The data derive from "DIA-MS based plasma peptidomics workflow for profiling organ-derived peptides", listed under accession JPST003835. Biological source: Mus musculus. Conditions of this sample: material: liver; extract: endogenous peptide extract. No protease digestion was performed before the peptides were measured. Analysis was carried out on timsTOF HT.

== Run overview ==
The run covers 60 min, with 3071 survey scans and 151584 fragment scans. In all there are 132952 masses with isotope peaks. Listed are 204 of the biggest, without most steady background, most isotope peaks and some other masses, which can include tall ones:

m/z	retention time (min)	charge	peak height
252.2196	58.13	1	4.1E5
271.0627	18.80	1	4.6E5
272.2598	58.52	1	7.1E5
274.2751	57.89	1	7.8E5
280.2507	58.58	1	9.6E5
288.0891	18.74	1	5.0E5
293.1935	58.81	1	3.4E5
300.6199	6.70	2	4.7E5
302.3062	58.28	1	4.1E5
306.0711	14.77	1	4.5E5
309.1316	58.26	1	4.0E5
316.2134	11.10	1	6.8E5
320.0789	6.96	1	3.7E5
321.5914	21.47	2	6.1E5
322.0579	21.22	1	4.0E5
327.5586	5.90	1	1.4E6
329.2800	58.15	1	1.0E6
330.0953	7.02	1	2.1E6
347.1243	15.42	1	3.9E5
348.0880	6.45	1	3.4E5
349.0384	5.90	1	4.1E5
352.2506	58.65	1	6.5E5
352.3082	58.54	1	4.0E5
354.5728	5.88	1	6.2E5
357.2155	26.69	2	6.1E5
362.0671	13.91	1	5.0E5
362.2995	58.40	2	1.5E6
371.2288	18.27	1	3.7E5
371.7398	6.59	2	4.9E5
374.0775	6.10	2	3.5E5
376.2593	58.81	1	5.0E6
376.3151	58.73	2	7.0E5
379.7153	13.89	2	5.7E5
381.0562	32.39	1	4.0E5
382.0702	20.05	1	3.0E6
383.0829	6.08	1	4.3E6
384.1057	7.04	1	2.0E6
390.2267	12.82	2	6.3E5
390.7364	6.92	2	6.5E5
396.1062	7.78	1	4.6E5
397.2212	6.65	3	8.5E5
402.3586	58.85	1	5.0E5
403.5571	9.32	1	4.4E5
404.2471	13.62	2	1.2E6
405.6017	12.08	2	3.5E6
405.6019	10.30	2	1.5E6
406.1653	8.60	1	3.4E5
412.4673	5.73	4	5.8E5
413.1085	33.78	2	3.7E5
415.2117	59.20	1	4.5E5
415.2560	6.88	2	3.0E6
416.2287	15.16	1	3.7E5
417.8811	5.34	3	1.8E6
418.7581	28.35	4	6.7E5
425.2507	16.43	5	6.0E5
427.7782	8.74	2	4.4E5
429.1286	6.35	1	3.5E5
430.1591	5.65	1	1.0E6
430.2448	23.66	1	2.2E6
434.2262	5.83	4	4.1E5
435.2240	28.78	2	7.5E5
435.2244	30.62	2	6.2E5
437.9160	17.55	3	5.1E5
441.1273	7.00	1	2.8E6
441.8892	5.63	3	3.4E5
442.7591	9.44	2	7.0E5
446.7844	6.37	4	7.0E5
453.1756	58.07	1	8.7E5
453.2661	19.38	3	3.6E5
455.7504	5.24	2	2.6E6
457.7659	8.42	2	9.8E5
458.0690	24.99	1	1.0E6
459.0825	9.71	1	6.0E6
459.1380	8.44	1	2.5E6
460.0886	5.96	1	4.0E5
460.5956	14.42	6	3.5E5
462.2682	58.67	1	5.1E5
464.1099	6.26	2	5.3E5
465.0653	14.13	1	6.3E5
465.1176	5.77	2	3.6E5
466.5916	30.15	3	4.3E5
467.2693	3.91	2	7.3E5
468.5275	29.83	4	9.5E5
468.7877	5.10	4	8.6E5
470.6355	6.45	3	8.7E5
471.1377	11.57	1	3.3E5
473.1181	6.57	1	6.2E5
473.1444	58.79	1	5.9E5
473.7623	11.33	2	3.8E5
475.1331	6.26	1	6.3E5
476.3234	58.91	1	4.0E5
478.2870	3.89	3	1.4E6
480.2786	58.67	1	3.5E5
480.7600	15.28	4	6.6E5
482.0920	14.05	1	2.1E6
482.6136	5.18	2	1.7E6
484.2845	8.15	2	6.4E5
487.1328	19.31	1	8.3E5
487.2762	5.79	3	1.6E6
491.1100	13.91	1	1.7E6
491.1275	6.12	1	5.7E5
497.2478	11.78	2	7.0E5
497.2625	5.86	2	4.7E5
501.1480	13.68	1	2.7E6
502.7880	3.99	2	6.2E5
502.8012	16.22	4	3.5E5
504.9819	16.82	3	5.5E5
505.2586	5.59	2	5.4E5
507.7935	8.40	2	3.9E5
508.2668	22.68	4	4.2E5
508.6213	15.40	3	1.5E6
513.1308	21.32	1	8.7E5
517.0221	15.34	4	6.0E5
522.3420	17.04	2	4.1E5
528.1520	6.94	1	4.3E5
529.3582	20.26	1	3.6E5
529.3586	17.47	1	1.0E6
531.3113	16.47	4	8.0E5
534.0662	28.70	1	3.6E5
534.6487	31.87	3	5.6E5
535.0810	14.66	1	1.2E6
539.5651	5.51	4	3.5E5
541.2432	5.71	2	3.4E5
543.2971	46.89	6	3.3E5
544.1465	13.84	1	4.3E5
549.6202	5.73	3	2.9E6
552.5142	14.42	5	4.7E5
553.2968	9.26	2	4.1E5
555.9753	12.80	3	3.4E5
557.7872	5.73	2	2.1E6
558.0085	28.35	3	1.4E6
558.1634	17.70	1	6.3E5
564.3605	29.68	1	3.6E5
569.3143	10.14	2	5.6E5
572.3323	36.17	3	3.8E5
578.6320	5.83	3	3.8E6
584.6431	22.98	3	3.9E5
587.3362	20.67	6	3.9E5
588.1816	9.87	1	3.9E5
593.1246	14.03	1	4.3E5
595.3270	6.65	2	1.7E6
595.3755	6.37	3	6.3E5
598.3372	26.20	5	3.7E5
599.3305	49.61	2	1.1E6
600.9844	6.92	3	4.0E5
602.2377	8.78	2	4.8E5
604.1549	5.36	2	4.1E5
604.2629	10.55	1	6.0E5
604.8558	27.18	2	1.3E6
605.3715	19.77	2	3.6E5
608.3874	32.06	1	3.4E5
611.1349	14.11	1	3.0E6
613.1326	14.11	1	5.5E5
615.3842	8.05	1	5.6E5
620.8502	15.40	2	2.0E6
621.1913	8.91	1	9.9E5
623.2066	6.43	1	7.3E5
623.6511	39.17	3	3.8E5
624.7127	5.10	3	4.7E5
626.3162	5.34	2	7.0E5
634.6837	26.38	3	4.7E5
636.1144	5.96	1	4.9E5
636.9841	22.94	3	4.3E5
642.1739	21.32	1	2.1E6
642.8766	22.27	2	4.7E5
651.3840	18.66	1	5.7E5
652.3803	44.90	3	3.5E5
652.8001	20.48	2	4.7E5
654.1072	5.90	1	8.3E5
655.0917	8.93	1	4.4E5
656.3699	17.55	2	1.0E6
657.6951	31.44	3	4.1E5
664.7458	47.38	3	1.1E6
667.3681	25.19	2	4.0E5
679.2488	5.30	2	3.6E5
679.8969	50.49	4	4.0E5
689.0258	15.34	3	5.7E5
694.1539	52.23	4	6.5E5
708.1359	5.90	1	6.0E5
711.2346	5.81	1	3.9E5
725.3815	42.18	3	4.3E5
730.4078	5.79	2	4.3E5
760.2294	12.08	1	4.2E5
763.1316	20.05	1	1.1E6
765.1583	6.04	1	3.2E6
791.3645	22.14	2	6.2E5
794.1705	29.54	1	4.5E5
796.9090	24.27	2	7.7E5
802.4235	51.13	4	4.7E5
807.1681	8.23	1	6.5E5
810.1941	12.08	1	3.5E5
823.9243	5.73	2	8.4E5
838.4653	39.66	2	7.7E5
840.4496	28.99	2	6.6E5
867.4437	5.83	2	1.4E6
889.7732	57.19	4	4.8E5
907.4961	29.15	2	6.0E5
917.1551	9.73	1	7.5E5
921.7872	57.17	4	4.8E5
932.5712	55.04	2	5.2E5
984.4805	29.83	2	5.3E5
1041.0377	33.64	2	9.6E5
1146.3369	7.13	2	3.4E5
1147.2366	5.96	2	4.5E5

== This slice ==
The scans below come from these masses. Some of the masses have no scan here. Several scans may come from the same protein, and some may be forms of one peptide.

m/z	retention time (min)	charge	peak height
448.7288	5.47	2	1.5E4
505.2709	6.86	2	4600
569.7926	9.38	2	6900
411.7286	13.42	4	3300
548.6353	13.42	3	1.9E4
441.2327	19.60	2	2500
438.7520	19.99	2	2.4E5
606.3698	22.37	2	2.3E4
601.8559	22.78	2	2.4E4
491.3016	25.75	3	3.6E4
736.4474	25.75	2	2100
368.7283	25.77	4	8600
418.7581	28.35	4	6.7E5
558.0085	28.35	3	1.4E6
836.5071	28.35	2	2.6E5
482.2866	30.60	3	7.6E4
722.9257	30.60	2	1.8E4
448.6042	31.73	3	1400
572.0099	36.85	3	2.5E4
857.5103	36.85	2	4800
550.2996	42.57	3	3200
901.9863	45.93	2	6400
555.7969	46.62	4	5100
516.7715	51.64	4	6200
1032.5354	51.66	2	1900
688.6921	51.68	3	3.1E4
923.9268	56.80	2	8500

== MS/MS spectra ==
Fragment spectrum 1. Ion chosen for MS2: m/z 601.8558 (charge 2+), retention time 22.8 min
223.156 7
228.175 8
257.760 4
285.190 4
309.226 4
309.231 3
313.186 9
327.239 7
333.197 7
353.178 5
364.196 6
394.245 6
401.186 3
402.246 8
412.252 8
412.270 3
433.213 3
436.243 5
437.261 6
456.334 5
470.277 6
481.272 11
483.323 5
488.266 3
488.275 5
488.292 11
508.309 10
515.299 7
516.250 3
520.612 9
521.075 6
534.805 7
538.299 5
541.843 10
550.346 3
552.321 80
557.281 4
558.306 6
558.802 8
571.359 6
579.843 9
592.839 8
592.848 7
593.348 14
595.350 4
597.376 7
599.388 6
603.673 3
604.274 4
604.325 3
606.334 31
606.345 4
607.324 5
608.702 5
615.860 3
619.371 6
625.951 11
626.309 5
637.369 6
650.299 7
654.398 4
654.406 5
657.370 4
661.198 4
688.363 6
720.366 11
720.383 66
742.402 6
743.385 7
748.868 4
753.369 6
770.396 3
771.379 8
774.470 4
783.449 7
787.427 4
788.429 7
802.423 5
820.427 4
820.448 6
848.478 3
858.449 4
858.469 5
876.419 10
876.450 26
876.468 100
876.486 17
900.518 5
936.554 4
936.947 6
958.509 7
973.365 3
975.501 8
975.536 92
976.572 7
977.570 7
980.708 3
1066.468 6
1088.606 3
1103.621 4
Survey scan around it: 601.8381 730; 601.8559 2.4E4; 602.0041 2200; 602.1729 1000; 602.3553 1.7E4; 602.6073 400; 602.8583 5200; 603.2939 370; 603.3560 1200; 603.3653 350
Labelled peaks:
mz,ion
402.246,y4
606.334,y6
720.383,y7
876.468,y9
975.536,y10
488.275,y10^2
1103.621,y11
552.321,y11^2
228.175,b2
327.239,b3
483.323,b5
597.376,b6
654.398,b7
858.469,b9
802.423,y8-17
958.509,y10-17
309.231,b3-18
637.369,b7-17
783.449,b8-18
592.848,prec-18^2
593.348,prec-17^2
285.190,KVG internal
Proposed peptides:
#1 VKVGVNGFGRIG, 0.99
From: Glyceraldehyde-3-phosphate dehydrogenase (Gapdh, P16858)

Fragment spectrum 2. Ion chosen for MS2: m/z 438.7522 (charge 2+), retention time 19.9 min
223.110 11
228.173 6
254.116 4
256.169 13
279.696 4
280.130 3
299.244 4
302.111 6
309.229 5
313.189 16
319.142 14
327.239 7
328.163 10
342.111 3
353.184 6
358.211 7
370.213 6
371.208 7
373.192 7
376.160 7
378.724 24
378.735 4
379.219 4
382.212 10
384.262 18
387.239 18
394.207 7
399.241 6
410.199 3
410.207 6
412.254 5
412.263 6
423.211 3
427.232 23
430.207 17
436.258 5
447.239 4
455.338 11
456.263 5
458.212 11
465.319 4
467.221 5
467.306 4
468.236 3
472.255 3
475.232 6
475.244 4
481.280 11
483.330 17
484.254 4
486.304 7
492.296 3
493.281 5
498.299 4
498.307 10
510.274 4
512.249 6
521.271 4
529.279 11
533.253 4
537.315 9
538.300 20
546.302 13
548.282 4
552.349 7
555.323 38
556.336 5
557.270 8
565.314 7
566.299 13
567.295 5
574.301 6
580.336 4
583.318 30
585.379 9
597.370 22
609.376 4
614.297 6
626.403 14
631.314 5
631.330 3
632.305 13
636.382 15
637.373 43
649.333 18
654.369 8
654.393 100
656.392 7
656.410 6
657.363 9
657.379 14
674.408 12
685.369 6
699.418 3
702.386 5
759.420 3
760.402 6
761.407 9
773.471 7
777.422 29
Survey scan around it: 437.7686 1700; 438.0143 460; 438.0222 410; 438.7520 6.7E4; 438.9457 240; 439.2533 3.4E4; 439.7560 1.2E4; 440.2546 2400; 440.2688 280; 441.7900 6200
Relative to scan 1, the neutral mass is about 326.21 Da lighter. The peaks in common include that scan's b2, b3, b5, b6 and b7. Moved by the same mass: scan 1's y6 to 280.130 (y3 here), y10 to 649.333 (y7 here), y11 to 777.422 (y8 here).
Labelled peaks:
mz,ion
223.110,y2
280.130,y3
649.333,y7
777.422,y8
228.173,b2
327.239,b3
384.262,b4
483.330,b5
597.370,b6
654.393,b7
376.160,y4-18
632.305,y7-17
760.402,y8-17
309.229,b3-18
465.319,b5-18
636.382,b7-18
637.373,b7-17
299.244,a3
455.338,a5
626.403,a7
319.142,NGF internal
328.163,GVNG internal
370.213,VGVN internal
Proposed peptides:
#1 VKVGVNGFG, 0.99
From: Glyceraldehyde-3-phosphate dehydrogenase (Gapdh, P16858)

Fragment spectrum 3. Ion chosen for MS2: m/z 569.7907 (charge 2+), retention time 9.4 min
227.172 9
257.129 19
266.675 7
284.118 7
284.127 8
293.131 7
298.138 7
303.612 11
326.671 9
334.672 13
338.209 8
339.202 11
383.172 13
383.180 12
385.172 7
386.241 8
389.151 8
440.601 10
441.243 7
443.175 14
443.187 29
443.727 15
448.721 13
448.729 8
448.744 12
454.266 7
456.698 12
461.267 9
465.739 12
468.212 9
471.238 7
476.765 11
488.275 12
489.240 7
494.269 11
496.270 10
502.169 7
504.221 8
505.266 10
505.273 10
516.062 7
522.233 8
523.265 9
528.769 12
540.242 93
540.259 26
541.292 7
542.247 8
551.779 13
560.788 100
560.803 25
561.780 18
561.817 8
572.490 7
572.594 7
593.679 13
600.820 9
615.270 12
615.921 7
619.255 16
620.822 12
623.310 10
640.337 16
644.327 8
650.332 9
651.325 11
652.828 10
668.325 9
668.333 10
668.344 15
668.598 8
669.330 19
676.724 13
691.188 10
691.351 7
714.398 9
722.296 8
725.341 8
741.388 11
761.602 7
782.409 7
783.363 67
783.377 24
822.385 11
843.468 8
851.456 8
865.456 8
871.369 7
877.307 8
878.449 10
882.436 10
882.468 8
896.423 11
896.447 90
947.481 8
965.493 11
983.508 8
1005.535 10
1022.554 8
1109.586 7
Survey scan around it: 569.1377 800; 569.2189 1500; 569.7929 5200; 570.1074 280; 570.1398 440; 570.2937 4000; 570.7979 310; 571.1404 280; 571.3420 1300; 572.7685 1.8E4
Labelled peaks:
mz,ion
257.129,y2
443.187,y4
540.242,y5
668.333,y6
334.672,y6^2
783.363,y7
896.447,y8
448.729,y8^2
505.266,y9^2
471.238,b4
882.468,b8
983.508,b9
522.233,y5-18
650.332,y6-18
383.180,y7-18^2
878.449,y8-18
496.270,y9-18^2
338.209,b3-18
965.493,b9-18
560.788,prec-18^2
284.127,PGE internal
385.172,PGET internal
454.266,LDKP internal
Proposed peptides:
#1 EILDKPGETH, 0.99
From: Sulfide:quinone oxidoreductase, mitochondrial (Sqor, Q9R112)

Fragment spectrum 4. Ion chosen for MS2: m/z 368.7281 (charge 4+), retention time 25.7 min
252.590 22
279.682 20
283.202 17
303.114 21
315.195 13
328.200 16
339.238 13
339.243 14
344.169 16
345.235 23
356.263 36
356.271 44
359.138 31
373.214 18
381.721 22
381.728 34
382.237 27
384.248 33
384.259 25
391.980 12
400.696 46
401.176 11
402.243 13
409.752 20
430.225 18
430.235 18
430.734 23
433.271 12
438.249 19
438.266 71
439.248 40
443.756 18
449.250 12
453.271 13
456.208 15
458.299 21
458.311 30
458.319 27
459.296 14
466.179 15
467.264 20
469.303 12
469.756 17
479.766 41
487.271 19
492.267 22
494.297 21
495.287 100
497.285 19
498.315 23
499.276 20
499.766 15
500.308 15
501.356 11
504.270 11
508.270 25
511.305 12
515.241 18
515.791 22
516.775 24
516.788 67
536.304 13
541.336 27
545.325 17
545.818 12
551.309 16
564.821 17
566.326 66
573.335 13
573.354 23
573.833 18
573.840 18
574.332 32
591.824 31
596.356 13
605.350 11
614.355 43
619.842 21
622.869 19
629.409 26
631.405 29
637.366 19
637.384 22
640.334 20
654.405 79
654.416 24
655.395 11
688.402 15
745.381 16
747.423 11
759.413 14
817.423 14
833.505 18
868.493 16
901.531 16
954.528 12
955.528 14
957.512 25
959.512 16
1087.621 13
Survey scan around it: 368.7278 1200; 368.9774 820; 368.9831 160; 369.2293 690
Labelled peaks:
mz,ion
458.311,y4
409.752,y7^2
438.266,y8^2
495.287,y9^2
573.335,y11^2
622.869,y12^2
384.259,b4
654.405,b7
328.200,y3-17
536.304,y10-17^2
564.821,y11-17^2
614.355,y12-17^2
637.366,b7-17
499.276,b10-17^2
573.833,y11^2 iso1
573.840,y11^2 iso1
Proposed peptides:
#1 VKVGVNGFGRIGRL, 0.99
From: Glyceraldehyde-3-phosphate dehydrogenase (Gapdh, P16858)

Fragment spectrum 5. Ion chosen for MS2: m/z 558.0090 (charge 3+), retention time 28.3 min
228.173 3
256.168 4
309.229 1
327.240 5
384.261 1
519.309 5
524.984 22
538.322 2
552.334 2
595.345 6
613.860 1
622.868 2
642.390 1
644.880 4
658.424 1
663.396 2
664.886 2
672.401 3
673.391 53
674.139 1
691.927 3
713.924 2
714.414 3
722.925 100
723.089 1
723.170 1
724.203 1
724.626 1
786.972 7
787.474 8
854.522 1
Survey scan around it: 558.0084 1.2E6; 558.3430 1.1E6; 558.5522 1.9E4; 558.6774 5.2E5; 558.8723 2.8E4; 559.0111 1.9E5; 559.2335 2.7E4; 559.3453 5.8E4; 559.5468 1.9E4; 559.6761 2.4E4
Compared with scan 4, this peptide measures about 200.12 Da heavier. Shared peaks include that scan's b4. Moved by the same mass, divided by the ion's charge: scan 4's y4 to 658.424 (y6 here), y8^2 to 538.322 (y10^2 here), y9^2 to 595.345 (y11^2 here), y11^2 to 673.391 (y13^2 here), y12^2 to 722.925 (y14^2 here).
Labelled peaks:
mz,ion
658.424,y6
538.322,y10^2
595.345,y11^2
644.880,y12^2
673.391,y13^2
722.925,y14^2
786.972,y15^2
524.984,y15^3
228.173,b2
327.240,b3
384.261,b4
854.522,y8-17
713.924,y14-18^2
714.414,y14-17^2
309.229,b3-18
552.334,prec-17^3
256.168,VGV internal
787.474,y15^2 iso1
Proposed peptides:
#1 VKVGVNGFGRIGRLVT, 0.90
From: Glyceraldehyde-3-phosphate dehydrogenase (Gapdh, P16858)

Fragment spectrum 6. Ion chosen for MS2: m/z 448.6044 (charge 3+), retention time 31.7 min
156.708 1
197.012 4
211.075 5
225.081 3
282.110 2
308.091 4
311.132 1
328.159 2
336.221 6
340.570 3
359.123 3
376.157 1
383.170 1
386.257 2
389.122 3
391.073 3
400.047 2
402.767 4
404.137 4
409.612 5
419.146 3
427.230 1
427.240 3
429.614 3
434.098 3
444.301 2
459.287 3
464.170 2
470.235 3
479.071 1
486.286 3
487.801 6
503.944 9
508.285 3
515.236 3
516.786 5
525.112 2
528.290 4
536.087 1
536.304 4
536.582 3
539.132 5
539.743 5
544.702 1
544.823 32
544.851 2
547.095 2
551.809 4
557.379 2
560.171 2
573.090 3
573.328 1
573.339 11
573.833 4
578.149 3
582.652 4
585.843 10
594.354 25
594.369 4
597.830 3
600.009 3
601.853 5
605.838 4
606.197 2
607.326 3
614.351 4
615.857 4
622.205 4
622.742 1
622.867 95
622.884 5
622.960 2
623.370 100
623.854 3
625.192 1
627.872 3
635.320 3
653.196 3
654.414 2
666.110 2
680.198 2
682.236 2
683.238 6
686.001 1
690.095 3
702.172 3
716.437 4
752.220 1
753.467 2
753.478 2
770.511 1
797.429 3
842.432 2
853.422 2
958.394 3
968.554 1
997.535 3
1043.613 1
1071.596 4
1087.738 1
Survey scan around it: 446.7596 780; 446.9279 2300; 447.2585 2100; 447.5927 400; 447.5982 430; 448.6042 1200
Labelled peaks:
mz,ion
444.301,y4
557.379,y5
770.511,y7
459.287,y8^2
487.801,y9^2
544.823,y10^2
594.354,y11^2
622.867,y12^2
427.230,b5
753.478,y7-17
1071.596,y10-17
536.304,y10-17^2
585.843,y11-17^2
614.351,y12-17^2
623.370,y12^2 iso1
Proposed peptides:
#1 VGVNGFGRIGRLV, 0.99
From: Glyceraldehyde-3-phosphate dehydrogenase (Gapdh, P16858)

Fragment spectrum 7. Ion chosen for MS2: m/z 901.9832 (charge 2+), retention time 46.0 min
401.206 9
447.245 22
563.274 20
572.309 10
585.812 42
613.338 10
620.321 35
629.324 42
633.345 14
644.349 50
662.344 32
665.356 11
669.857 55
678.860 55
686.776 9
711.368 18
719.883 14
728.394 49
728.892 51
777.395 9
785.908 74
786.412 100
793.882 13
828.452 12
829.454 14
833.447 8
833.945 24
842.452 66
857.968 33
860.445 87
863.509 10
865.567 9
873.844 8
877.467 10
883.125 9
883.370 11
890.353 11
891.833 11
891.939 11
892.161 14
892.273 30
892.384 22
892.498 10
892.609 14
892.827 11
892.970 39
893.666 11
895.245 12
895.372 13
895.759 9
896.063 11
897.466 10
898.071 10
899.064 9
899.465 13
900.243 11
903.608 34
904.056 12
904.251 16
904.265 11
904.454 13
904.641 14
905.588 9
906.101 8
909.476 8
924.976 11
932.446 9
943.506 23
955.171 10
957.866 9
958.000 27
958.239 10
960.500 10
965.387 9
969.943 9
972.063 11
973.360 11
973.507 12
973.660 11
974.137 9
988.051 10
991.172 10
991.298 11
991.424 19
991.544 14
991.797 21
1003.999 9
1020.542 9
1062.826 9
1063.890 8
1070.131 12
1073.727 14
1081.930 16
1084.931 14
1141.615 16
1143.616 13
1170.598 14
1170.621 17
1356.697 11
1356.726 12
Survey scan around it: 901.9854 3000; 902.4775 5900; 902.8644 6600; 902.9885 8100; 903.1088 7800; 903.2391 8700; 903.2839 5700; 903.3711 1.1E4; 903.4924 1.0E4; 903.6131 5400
Labelled peaks:
mz,ion
447.245,y4
633.345,y6
943.506,y9
1141.615,y11
563.274,b5
662.344,b6
860.445,b8
1170.598,b11
585.812,b11^2
629.324,b12^2
1356.697,b13
678.860,b13^2
728.394,b14^2
785.908,b15^2
842.452,b16^2
828.452,y8-18
620.321,b12-18^2
669.857,b13-18^2
719.883,b14-17^2
777.395,b15-17^2
833.447,b16-18^2
833.945,b16-17^2
892.970,prec-18^2
401.206,SVVD internal
728.892,b14^2 iso1
786.412,b15^2 iso1
Proposed peptides:
#1 GMAFRVPTPNVSVVDLT, 0.99
From: Glyceraldehyde-3-phosphate dehydrogenase (Gapdh, P16858) (or a close relative)

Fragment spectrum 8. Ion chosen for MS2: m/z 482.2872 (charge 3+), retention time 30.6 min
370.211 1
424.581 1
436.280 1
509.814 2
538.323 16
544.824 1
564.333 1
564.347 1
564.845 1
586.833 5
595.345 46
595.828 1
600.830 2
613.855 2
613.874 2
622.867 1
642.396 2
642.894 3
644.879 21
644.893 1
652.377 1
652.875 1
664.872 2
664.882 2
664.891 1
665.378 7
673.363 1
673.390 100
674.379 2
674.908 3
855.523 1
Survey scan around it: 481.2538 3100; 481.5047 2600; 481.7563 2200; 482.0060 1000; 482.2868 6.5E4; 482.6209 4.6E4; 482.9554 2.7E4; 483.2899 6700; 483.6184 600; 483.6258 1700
Relative to scan 6, the neutral mass is about 101.05 Da heavier. Moved by the same mass, divided by the ion's charge: scan 6's y8^2 to 509.814 (y9^2 here), y9^2 to 538.323 (y10^2 here), y10^2 to 595.345 (y11^2 here), y11^2 to 644.879 (y12^2 here), y12^2 to 673.390 (y13^2 here).
Labelled peaks:
mz,ion
436.280,y8^2
509.814,y9^2
538.323,y10^2
595.345,y11^2
644.879,y12^2
673.390,y13^2
370.211,b4
613.855,b12^2
586.833,y11-17^2
664.872,y13-17^2
Proposed peptides:
#1 VGVNGFGRIGRLVT, 0.99
From: Glyceraldehyde-3-phosphate dehydrogenase (Gapdh, P16858)

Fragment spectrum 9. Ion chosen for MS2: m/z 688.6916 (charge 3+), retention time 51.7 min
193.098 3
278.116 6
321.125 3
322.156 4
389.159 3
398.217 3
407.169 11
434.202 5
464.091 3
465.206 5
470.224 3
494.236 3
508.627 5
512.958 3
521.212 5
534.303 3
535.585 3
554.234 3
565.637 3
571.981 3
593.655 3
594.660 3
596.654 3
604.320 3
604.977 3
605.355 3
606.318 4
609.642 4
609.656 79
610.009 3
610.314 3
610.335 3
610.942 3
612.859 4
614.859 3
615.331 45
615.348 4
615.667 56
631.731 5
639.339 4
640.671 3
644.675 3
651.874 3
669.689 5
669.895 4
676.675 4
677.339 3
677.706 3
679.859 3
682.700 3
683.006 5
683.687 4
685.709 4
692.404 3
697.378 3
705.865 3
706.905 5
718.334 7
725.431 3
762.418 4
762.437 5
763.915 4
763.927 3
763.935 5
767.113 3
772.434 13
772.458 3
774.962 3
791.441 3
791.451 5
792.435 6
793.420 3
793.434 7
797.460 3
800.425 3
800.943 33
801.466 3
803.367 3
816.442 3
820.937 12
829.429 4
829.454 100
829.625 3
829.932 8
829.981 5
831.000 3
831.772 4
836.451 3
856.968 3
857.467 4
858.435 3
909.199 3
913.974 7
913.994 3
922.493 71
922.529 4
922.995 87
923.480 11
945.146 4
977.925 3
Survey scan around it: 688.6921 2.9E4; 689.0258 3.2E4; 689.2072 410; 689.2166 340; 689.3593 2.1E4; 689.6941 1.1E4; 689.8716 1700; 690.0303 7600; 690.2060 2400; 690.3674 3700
Labelled peaks:
mz,ion
321.125,y3
434.202,y4
718.334,y6
614.859,y10^2
772.434,y13^2
800.943,y14^2
829.454,y15^2
922.493,y16^2
615.331,y16^3
669.689,y17^3
407.169,b3
521.212,b5
554.234,y5-17
763.915,y13-17^2
792.435,y14-17^2
820.937,y15-17^2
913.974,y16-17^2
389.159,b3-18
193.098,a2
682.700,prec-18^3
683.006,prec-17^3
398.217,LFH internal
615.667,y16^3 iso1
922.995,y16^2 iso1
Proposed peptides:
#1 GYWGGPAFLRKLFHLGMN, 0.90
From: Sulfide:quinone oxidoreductase, mitochondrial (Sqor, Q9R112)

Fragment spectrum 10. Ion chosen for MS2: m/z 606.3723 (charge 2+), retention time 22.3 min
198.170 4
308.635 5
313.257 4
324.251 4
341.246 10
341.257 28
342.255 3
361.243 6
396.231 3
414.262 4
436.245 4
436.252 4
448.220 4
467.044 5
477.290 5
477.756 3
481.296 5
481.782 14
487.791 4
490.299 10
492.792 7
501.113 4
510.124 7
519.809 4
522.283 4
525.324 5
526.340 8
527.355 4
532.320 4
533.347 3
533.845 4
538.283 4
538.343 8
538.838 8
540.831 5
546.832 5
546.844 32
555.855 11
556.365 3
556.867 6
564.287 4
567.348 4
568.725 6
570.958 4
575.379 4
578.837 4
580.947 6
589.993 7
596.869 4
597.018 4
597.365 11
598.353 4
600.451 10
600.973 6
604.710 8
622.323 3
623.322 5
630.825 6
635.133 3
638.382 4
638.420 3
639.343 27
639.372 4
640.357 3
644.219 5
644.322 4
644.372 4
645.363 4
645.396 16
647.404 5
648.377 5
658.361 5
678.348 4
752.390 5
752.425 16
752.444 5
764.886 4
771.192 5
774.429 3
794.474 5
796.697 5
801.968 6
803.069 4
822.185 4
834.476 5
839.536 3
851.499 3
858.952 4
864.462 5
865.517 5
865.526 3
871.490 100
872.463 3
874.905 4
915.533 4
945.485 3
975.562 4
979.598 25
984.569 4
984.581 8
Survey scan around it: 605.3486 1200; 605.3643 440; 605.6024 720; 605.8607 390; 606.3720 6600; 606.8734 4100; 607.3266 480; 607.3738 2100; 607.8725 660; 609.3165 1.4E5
Labelled peaks:
mz,ion
361.243,y3
645.396,y6
774.429,y7
871.490,y8
436.245,y8^2
984.569,y9
492.792,y9^2
341.257,b3
567.348,b5
794.474,b7
851.499,b8
979.598,b9
490.299,b9^2
546.844,b10^2
834.476,b8-17
481.296,b9-18^2
481.782,b9-17^2
313.257,a3
597.365,prec-18^2
639.343,PELNGK internal
Proposed peptides:
#1 KVIPELNGKLT, 0.99
From: Glyceraldehyde-3-phosphate dehydrogenase (Gapdh, P16858)

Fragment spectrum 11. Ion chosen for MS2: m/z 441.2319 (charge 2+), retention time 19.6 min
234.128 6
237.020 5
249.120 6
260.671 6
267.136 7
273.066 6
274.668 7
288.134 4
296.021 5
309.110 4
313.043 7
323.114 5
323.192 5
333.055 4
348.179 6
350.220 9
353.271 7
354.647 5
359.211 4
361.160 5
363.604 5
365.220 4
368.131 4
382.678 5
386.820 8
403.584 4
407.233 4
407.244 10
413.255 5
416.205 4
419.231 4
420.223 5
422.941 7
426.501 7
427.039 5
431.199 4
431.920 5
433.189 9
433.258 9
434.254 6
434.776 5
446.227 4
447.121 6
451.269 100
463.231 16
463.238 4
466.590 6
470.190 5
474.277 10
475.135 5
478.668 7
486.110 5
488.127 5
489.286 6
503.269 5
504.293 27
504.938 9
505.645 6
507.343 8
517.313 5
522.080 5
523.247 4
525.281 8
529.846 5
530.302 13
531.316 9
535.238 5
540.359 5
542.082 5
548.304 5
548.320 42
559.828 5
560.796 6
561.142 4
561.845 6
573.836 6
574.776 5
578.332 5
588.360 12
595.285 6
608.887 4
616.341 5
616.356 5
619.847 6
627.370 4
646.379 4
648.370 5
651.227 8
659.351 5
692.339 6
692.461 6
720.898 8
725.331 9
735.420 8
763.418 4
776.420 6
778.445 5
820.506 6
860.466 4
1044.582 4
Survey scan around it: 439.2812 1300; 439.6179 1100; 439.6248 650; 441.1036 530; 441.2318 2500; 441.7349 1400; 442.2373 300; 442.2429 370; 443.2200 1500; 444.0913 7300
Labelled peaks:
mz,ion
431.199,y4
350.220,b3
451.269,b4
548.320,b5
274.668,b5^2
323.192,b6^2
776.420,b7
433.258,b4-18
530.302,b5-18
627.370,b6-18
Proposed peptides:
#1 LHVTPPMS, 0.98
From: Sulfide:quinone oxidoreductase, mitochondrial (Sqor, Q9R112)

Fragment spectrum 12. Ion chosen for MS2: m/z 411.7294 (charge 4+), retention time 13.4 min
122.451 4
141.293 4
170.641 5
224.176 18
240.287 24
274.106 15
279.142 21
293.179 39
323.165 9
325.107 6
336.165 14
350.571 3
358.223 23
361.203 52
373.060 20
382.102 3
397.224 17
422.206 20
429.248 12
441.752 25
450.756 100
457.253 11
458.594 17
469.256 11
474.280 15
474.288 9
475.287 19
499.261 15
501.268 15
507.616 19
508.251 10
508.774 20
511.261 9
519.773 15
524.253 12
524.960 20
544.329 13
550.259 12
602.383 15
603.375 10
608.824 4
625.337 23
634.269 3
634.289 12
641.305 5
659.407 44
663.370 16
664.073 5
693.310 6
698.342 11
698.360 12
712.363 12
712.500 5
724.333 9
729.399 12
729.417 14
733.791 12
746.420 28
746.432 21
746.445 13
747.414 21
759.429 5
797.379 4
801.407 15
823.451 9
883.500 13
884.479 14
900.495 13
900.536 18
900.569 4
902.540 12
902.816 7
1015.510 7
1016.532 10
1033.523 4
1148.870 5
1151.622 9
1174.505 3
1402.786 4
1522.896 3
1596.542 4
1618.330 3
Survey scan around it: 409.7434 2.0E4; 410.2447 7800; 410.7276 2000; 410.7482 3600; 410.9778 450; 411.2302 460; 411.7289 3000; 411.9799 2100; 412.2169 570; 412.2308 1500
Labelled peaks:
mz,ion
361.203,y2
474.280,y3
602.383,y4
659.407,y5
746.432,y6
900.495,y8
450.756,y8^2
524.960,y14^3
429.248,b4
801.407,b8
457.253,y3-17
293.179,y4-17^2
729.399,y6-17
441.752,y8-18^2
499.261,y9-18^2
663.370,y12-18^2
Proposed peptides:
#1 ATQKTVDGPSGKLWR, 0.99
From: Glyceraldehyde-3-phosphate dehydrogenase (Gapdh, P16858)

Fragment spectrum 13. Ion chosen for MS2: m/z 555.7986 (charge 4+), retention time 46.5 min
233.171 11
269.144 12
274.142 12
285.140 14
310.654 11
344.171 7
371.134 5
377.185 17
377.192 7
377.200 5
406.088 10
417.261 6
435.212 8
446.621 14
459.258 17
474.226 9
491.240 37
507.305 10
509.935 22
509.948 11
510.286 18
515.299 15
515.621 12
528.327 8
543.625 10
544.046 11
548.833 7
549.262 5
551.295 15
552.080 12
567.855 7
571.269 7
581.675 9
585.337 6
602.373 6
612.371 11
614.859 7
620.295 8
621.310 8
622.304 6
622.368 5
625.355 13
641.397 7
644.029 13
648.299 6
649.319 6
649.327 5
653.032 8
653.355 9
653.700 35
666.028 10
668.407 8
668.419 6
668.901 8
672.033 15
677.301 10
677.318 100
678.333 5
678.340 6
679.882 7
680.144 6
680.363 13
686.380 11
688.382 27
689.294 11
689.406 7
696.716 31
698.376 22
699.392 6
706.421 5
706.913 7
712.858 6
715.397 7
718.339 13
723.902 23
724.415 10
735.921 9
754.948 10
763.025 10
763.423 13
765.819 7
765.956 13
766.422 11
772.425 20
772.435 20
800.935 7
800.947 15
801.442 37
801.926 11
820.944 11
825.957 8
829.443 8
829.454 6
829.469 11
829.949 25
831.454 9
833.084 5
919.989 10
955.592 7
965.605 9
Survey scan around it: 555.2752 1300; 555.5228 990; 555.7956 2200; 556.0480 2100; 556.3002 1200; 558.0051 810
Against scan 9, the neutral mass is about 156.11 Da heavier. The peaks in common include that scan's y6, y10^2, y13^2, y14^2 and y15^2. Moved by the same mass: that scan's b5 to 677.318 (b6 here).
Labelled peaks:
mz,ion
571.269,y5
718.339,y6
614.859,y10^2
688.382,y11^2
459.258,y11^3
723.902,y12^2
772.435,y13^2
515.299,y13^3
800.947,y14^2
829.454,y15^2
377.192,b3
620.295,b5
310.654,b5^2
677.318,b6
653.032,b17^3
696.716,b18^3
679.882,y11-17^2
715.397,y12-17^2
820.944,y15-17^2
686.380,b12-18^2
649.327,a6
551.295,prec-18^4
417.261,FLR internal
Proposed peptides:
#1 RGYWGGPAFLRKLFHLGMN, 0.99
From: Sulfide:quinone oxidoreductase, mitochondrial (Sqor, Q9R112)

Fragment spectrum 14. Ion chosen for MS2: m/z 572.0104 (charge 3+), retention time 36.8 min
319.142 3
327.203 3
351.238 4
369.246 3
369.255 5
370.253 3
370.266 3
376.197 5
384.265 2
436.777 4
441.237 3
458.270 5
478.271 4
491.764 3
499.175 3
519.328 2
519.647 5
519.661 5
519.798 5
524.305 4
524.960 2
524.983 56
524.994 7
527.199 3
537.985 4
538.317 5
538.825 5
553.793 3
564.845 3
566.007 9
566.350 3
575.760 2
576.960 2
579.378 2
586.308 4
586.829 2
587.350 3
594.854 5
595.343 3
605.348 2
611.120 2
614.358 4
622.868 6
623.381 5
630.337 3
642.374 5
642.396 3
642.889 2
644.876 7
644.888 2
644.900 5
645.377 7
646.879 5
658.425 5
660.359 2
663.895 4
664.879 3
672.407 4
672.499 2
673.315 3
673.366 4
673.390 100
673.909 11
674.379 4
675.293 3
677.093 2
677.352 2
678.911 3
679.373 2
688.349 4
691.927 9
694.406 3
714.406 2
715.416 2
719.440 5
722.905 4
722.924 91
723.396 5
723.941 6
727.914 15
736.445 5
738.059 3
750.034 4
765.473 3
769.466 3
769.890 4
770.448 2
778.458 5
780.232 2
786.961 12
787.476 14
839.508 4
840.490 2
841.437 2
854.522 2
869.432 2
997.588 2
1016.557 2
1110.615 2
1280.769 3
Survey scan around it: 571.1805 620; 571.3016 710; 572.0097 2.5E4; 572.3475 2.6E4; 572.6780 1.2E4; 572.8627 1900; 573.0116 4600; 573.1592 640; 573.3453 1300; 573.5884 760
Against scan 5, the neutral mass is about 42.00 Da heavier. Shared peaks include that scan's y6, y10^2, y11^2, y12^2, y13^2, y14^2, y15^2 and y15^3. Moved by the same mass: scan 5's b3 to 369.246.
Labelled peaks:
mz,ion
658.425,y6
538.317,y10^2
595.343,y11^2
644.876,y12^2
673.390,y13^2
722.924,y14^2
786.961,y15^2
524.983,y15^3
369.246,b3
854.522,y8-17
586.829,y11-17^2
664.879,y13-17^2
714.406,y14-17^2
778.458,y15-17^2
351.238,b3-18
679.373,b7-17
519.798,b10-18^2
605.348,b12-17^2
566.007,prec-18^3
319.142,NGF internal
645.377,y12^2 iso1
Proposed peptides:
#1 [Acetyl]-VKVGVNGFGRIGRLVT, 0.90
From: Glyceraldehyde-3-phosphate dehydrogenase (Gapdh, P16858)

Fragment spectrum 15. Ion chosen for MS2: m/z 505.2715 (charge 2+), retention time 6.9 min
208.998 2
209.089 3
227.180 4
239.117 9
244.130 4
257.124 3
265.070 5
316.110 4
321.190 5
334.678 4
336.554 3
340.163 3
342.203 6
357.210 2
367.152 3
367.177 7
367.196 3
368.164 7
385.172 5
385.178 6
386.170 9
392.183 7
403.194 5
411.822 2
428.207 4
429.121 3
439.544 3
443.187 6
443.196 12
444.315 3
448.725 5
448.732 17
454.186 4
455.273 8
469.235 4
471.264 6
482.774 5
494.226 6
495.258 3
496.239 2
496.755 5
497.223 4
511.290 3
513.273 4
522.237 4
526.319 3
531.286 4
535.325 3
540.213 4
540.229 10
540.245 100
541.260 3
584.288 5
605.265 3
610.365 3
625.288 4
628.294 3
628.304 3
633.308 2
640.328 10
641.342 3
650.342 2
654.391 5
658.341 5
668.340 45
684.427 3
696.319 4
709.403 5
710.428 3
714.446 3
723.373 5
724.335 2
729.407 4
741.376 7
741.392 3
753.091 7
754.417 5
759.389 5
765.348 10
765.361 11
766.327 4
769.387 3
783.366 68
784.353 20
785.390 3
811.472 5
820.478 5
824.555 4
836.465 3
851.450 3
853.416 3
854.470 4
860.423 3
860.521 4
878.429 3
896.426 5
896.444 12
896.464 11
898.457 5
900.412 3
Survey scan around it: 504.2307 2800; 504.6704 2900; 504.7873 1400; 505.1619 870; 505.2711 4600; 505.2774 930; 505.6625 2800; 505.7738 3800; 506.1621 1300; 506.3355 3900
Relative to scan 3, the neutral mass is about 129.04 Da lighter. The peaks in common include scan 3's y2, y4, y5, y6, y6^2, y7, y8 and y8^2. Moved by the same mass: scan 3's b4 to 342.203 (b3 here), b9 to 854.470 (b8 here).
Labelled peaks:
mz,ion
257.124,y2
386.170,y3
443.187,y4
540.245,y5
668.340,y6
334.678,y6^2
783.366,y7
392.183,y7^2
896.444,y8
448.725,y8^2
227.180,b2
342.203,b3
854.470,b8
239.117,y2-18
368.164,y3-18
522.237,y5-18
765.348,y7-18
766.327,y7-17
878.429,y8-18
836.465,b8-18
496.755,prec-17^2
244.130,DK internal
385.172,PGET internal
Proposed peptides:
#1 ILDKPGETH, 0.99
From: Sulfide:quinone oxidoreductase, mitochondrial (Sqor, Q9R112)

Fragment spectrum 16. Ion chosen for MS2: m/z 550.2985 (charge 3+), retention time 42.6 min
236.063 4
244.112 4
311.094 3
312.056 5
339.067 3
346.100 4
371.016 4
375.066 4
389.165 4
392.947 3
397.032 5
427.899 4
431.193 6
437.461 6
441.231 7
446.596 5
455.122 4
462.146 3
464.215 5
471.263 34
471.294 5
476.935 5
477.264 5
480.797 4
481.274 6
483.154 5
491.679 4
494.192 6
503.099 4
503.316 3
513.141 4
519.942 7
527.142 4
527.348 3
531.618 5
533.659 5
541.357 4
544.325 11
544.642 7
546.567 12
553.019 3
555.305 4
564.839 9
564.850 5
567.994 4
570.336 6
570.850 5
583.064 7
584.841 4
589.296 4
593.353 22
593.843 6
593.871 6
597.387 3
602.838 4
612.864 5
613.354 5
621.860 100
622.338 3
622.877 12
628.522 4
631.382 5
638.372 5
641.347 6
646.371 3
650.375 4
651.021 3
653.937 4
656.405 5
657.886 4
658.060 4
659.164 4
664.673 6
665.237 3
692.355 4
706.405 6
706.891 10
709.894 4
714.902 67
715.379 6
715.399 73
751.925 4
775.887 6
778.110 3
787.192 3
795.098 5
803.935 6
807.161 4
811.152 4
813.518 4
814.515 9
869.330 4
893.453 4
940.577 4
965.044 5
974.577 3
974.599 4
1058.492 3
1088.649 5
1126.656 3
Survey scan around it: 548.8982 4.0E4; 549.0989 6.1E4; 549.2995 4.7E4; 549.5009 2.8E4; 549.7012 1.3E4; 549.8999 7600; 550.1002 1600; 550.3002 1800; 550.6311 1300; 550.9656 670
Relative to scan 9, the neutral mass is about 415.18 Da lighter. Moved by the same mass, divided by the ion's charge: that scan's y13^2 to 564.839 (y9^2 here), y14^2 to 593.353 (y10^2 here), y15^2 to 621.860 (y11^2 here), y16^2 to 714.902 (y12^2 here), y16^3 to 476.935 (y12^3 here).
Labelled peaks:
mz,ion
544.325,y4
813.518,y6
480.797,y7^2
564.839,y9^2
593.353,y10^2
621.860,y11^2
714.902,y12^2
476.935,y12^3
584.841,y10-17^2
613.354,y11-17^2
389.165,b3-18
715.399,y12^2 iso1
Proposed peptides:
#1 GYWGGPAFLRKLFH, 0.99
From: Sulfide:quinone oxidoreductase, mitochondrial (Sqor, Q9R112)

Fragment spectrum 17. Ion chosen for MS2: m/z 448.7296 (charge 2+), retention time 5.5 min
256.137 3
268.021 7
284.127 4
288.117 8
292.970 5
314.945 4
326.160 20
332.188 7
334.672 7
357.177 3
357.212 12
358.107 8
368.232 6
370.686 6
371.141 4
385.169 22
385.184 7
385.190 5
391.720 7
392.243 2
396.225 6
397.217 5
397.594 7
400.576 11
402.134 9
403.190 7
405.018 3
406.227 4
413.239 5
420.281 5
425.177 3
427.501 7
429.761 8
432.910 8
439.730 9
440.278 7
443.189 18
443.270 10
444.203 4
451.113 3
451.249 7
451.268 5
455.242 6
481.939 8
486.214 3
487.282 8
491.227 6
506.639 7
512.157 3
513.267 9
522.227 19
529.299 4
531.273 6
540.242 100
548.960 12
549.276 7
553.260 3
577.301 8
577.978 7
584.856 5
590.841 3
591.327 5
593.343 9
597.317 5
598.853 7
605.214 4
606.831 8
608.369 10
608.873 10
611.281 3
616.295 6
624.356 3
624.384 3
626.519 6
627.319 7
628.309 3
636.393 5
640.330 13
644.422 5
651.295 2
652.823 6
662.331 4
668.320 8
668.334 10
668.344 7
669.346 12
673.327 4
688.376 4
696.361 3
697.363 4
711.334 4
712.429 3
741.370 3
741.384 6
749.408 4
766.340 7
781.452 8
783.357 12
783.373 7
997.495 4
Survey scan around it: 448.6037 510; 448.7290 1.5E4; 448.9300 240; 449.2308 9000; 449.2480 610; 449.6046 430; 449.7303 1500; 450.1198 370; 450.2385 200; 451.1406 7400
Relative to scan 15, this peptide measures about 113.08 Da lighter. Recurring here: scan 15's y4, y5, y6, y6^2 and y7. Moved by the same mass: that scan's b8 to 741.384 (b7 here).
Labelled peaks:
mz,ion
443.189,y4
540.242,y5
668.334,y6
334.672,y6^2
783.357,y7
357.212,b3
640.330,b6
741.384,b7
425.177,y4-18
522.227,y5-18
326.160,y6-17^2
766.340,y7-17
284.127,PGE internal
288.117,GET internal
385.169,PGET internal
Proposed peptides:
#1 LDKPGETH, 0.99
From: Sulfide:quinone oxidoreductase, mitochondrial (Sqor, Q9R112)

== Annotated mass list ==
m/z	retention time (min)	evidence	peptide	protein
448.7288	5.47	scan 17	LDKPGETH	Sqor
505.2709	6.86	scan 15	ILDKPGETH	Sqor
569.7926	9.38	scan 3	EILDKPGETH	Sqor
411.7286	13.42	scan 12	ATQKTVDGPSGKLWR	Gapdh
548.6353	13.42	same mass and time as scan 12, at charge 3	ATQKTVDGPSGKLWR	Gapdh
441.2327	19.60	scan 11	LHVTPPMS	Sqor
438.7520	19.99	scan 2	VKVGVNGFG	Gapdh
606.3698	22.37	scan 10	KVIPELNGKLT	Gapdh
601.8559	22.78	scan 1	VKVGVNGFGRIG	Gapdh
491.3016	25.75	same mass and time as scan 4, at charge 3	VKVGVNGFGRIGRL	Gapdh
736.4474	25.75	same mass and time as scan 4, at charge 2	VKVGVNGFGRIGRL	Gapdh
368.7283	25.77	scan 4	VKVGVNGFGRIGRL	Gapdh
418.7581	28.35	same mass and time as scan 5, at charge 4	VKVGVNGFGRIGRLVT	Gapdh
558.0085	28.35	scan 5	VKVGVNGFGRIGRLVT	Gapdh
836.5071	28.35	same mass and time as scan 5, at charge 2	VKVGVNGFGRIGRLVT	Gapdh
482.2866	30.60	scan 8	VGVNGFGRIGRLVT	Gapdh
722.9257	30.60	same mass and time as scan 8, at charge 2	VGVNGFGRIGRLVT	Gapdh
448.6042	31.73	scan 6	VGVNGFGRIGRLV	Gapdh
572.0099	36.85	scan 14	[Acetyl]-VKVGVNGFGRIGRLVT	Gapdh
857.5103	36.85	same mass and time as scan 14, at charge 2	[Acetyl]-VKVGVNGFGRIGRLVT	Gapdh
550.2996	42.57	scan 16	GYWGGPAFLRKLFH	Sqor
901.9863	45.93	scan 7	GMAFRVPTPNVSVVDLT	Gapdh (or a close relative)
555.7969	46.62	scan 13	RGYWGGPAFLRKLFHLGMN	Sqor
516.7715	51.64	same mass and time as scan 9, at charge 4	GYWGGPAFLRKLFHLGMN	Sqor
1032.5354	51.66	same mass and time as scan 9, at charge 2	GYWGGPAFLRKLFHLGMN	Sqor
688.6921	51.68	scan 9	GYWGGPAFLRKLFHLGMN	Sqor
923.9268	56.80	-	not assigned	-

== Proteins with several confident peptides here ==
- Scans 1, 2, 4, 5, 6, 7, 8, 10, 12 and 14: 9 peptides of Glyceraldehyde-3-phosphate dehydrogenase (Gapdh, P16858). These scans cover residues 2-17, 181-195 and 217-244 of its 333 residues. 1 of the peptides could also come from a close relative.
- Scans 3, 9, 11, 13, 15, 16 and 17: 7 peptides of Sulfide:quinone oxidoreductase, mitochondrial (Sqor, Q9R112). These scans cover residues 276-285, 292-299 and 432-450 of its 450 residues.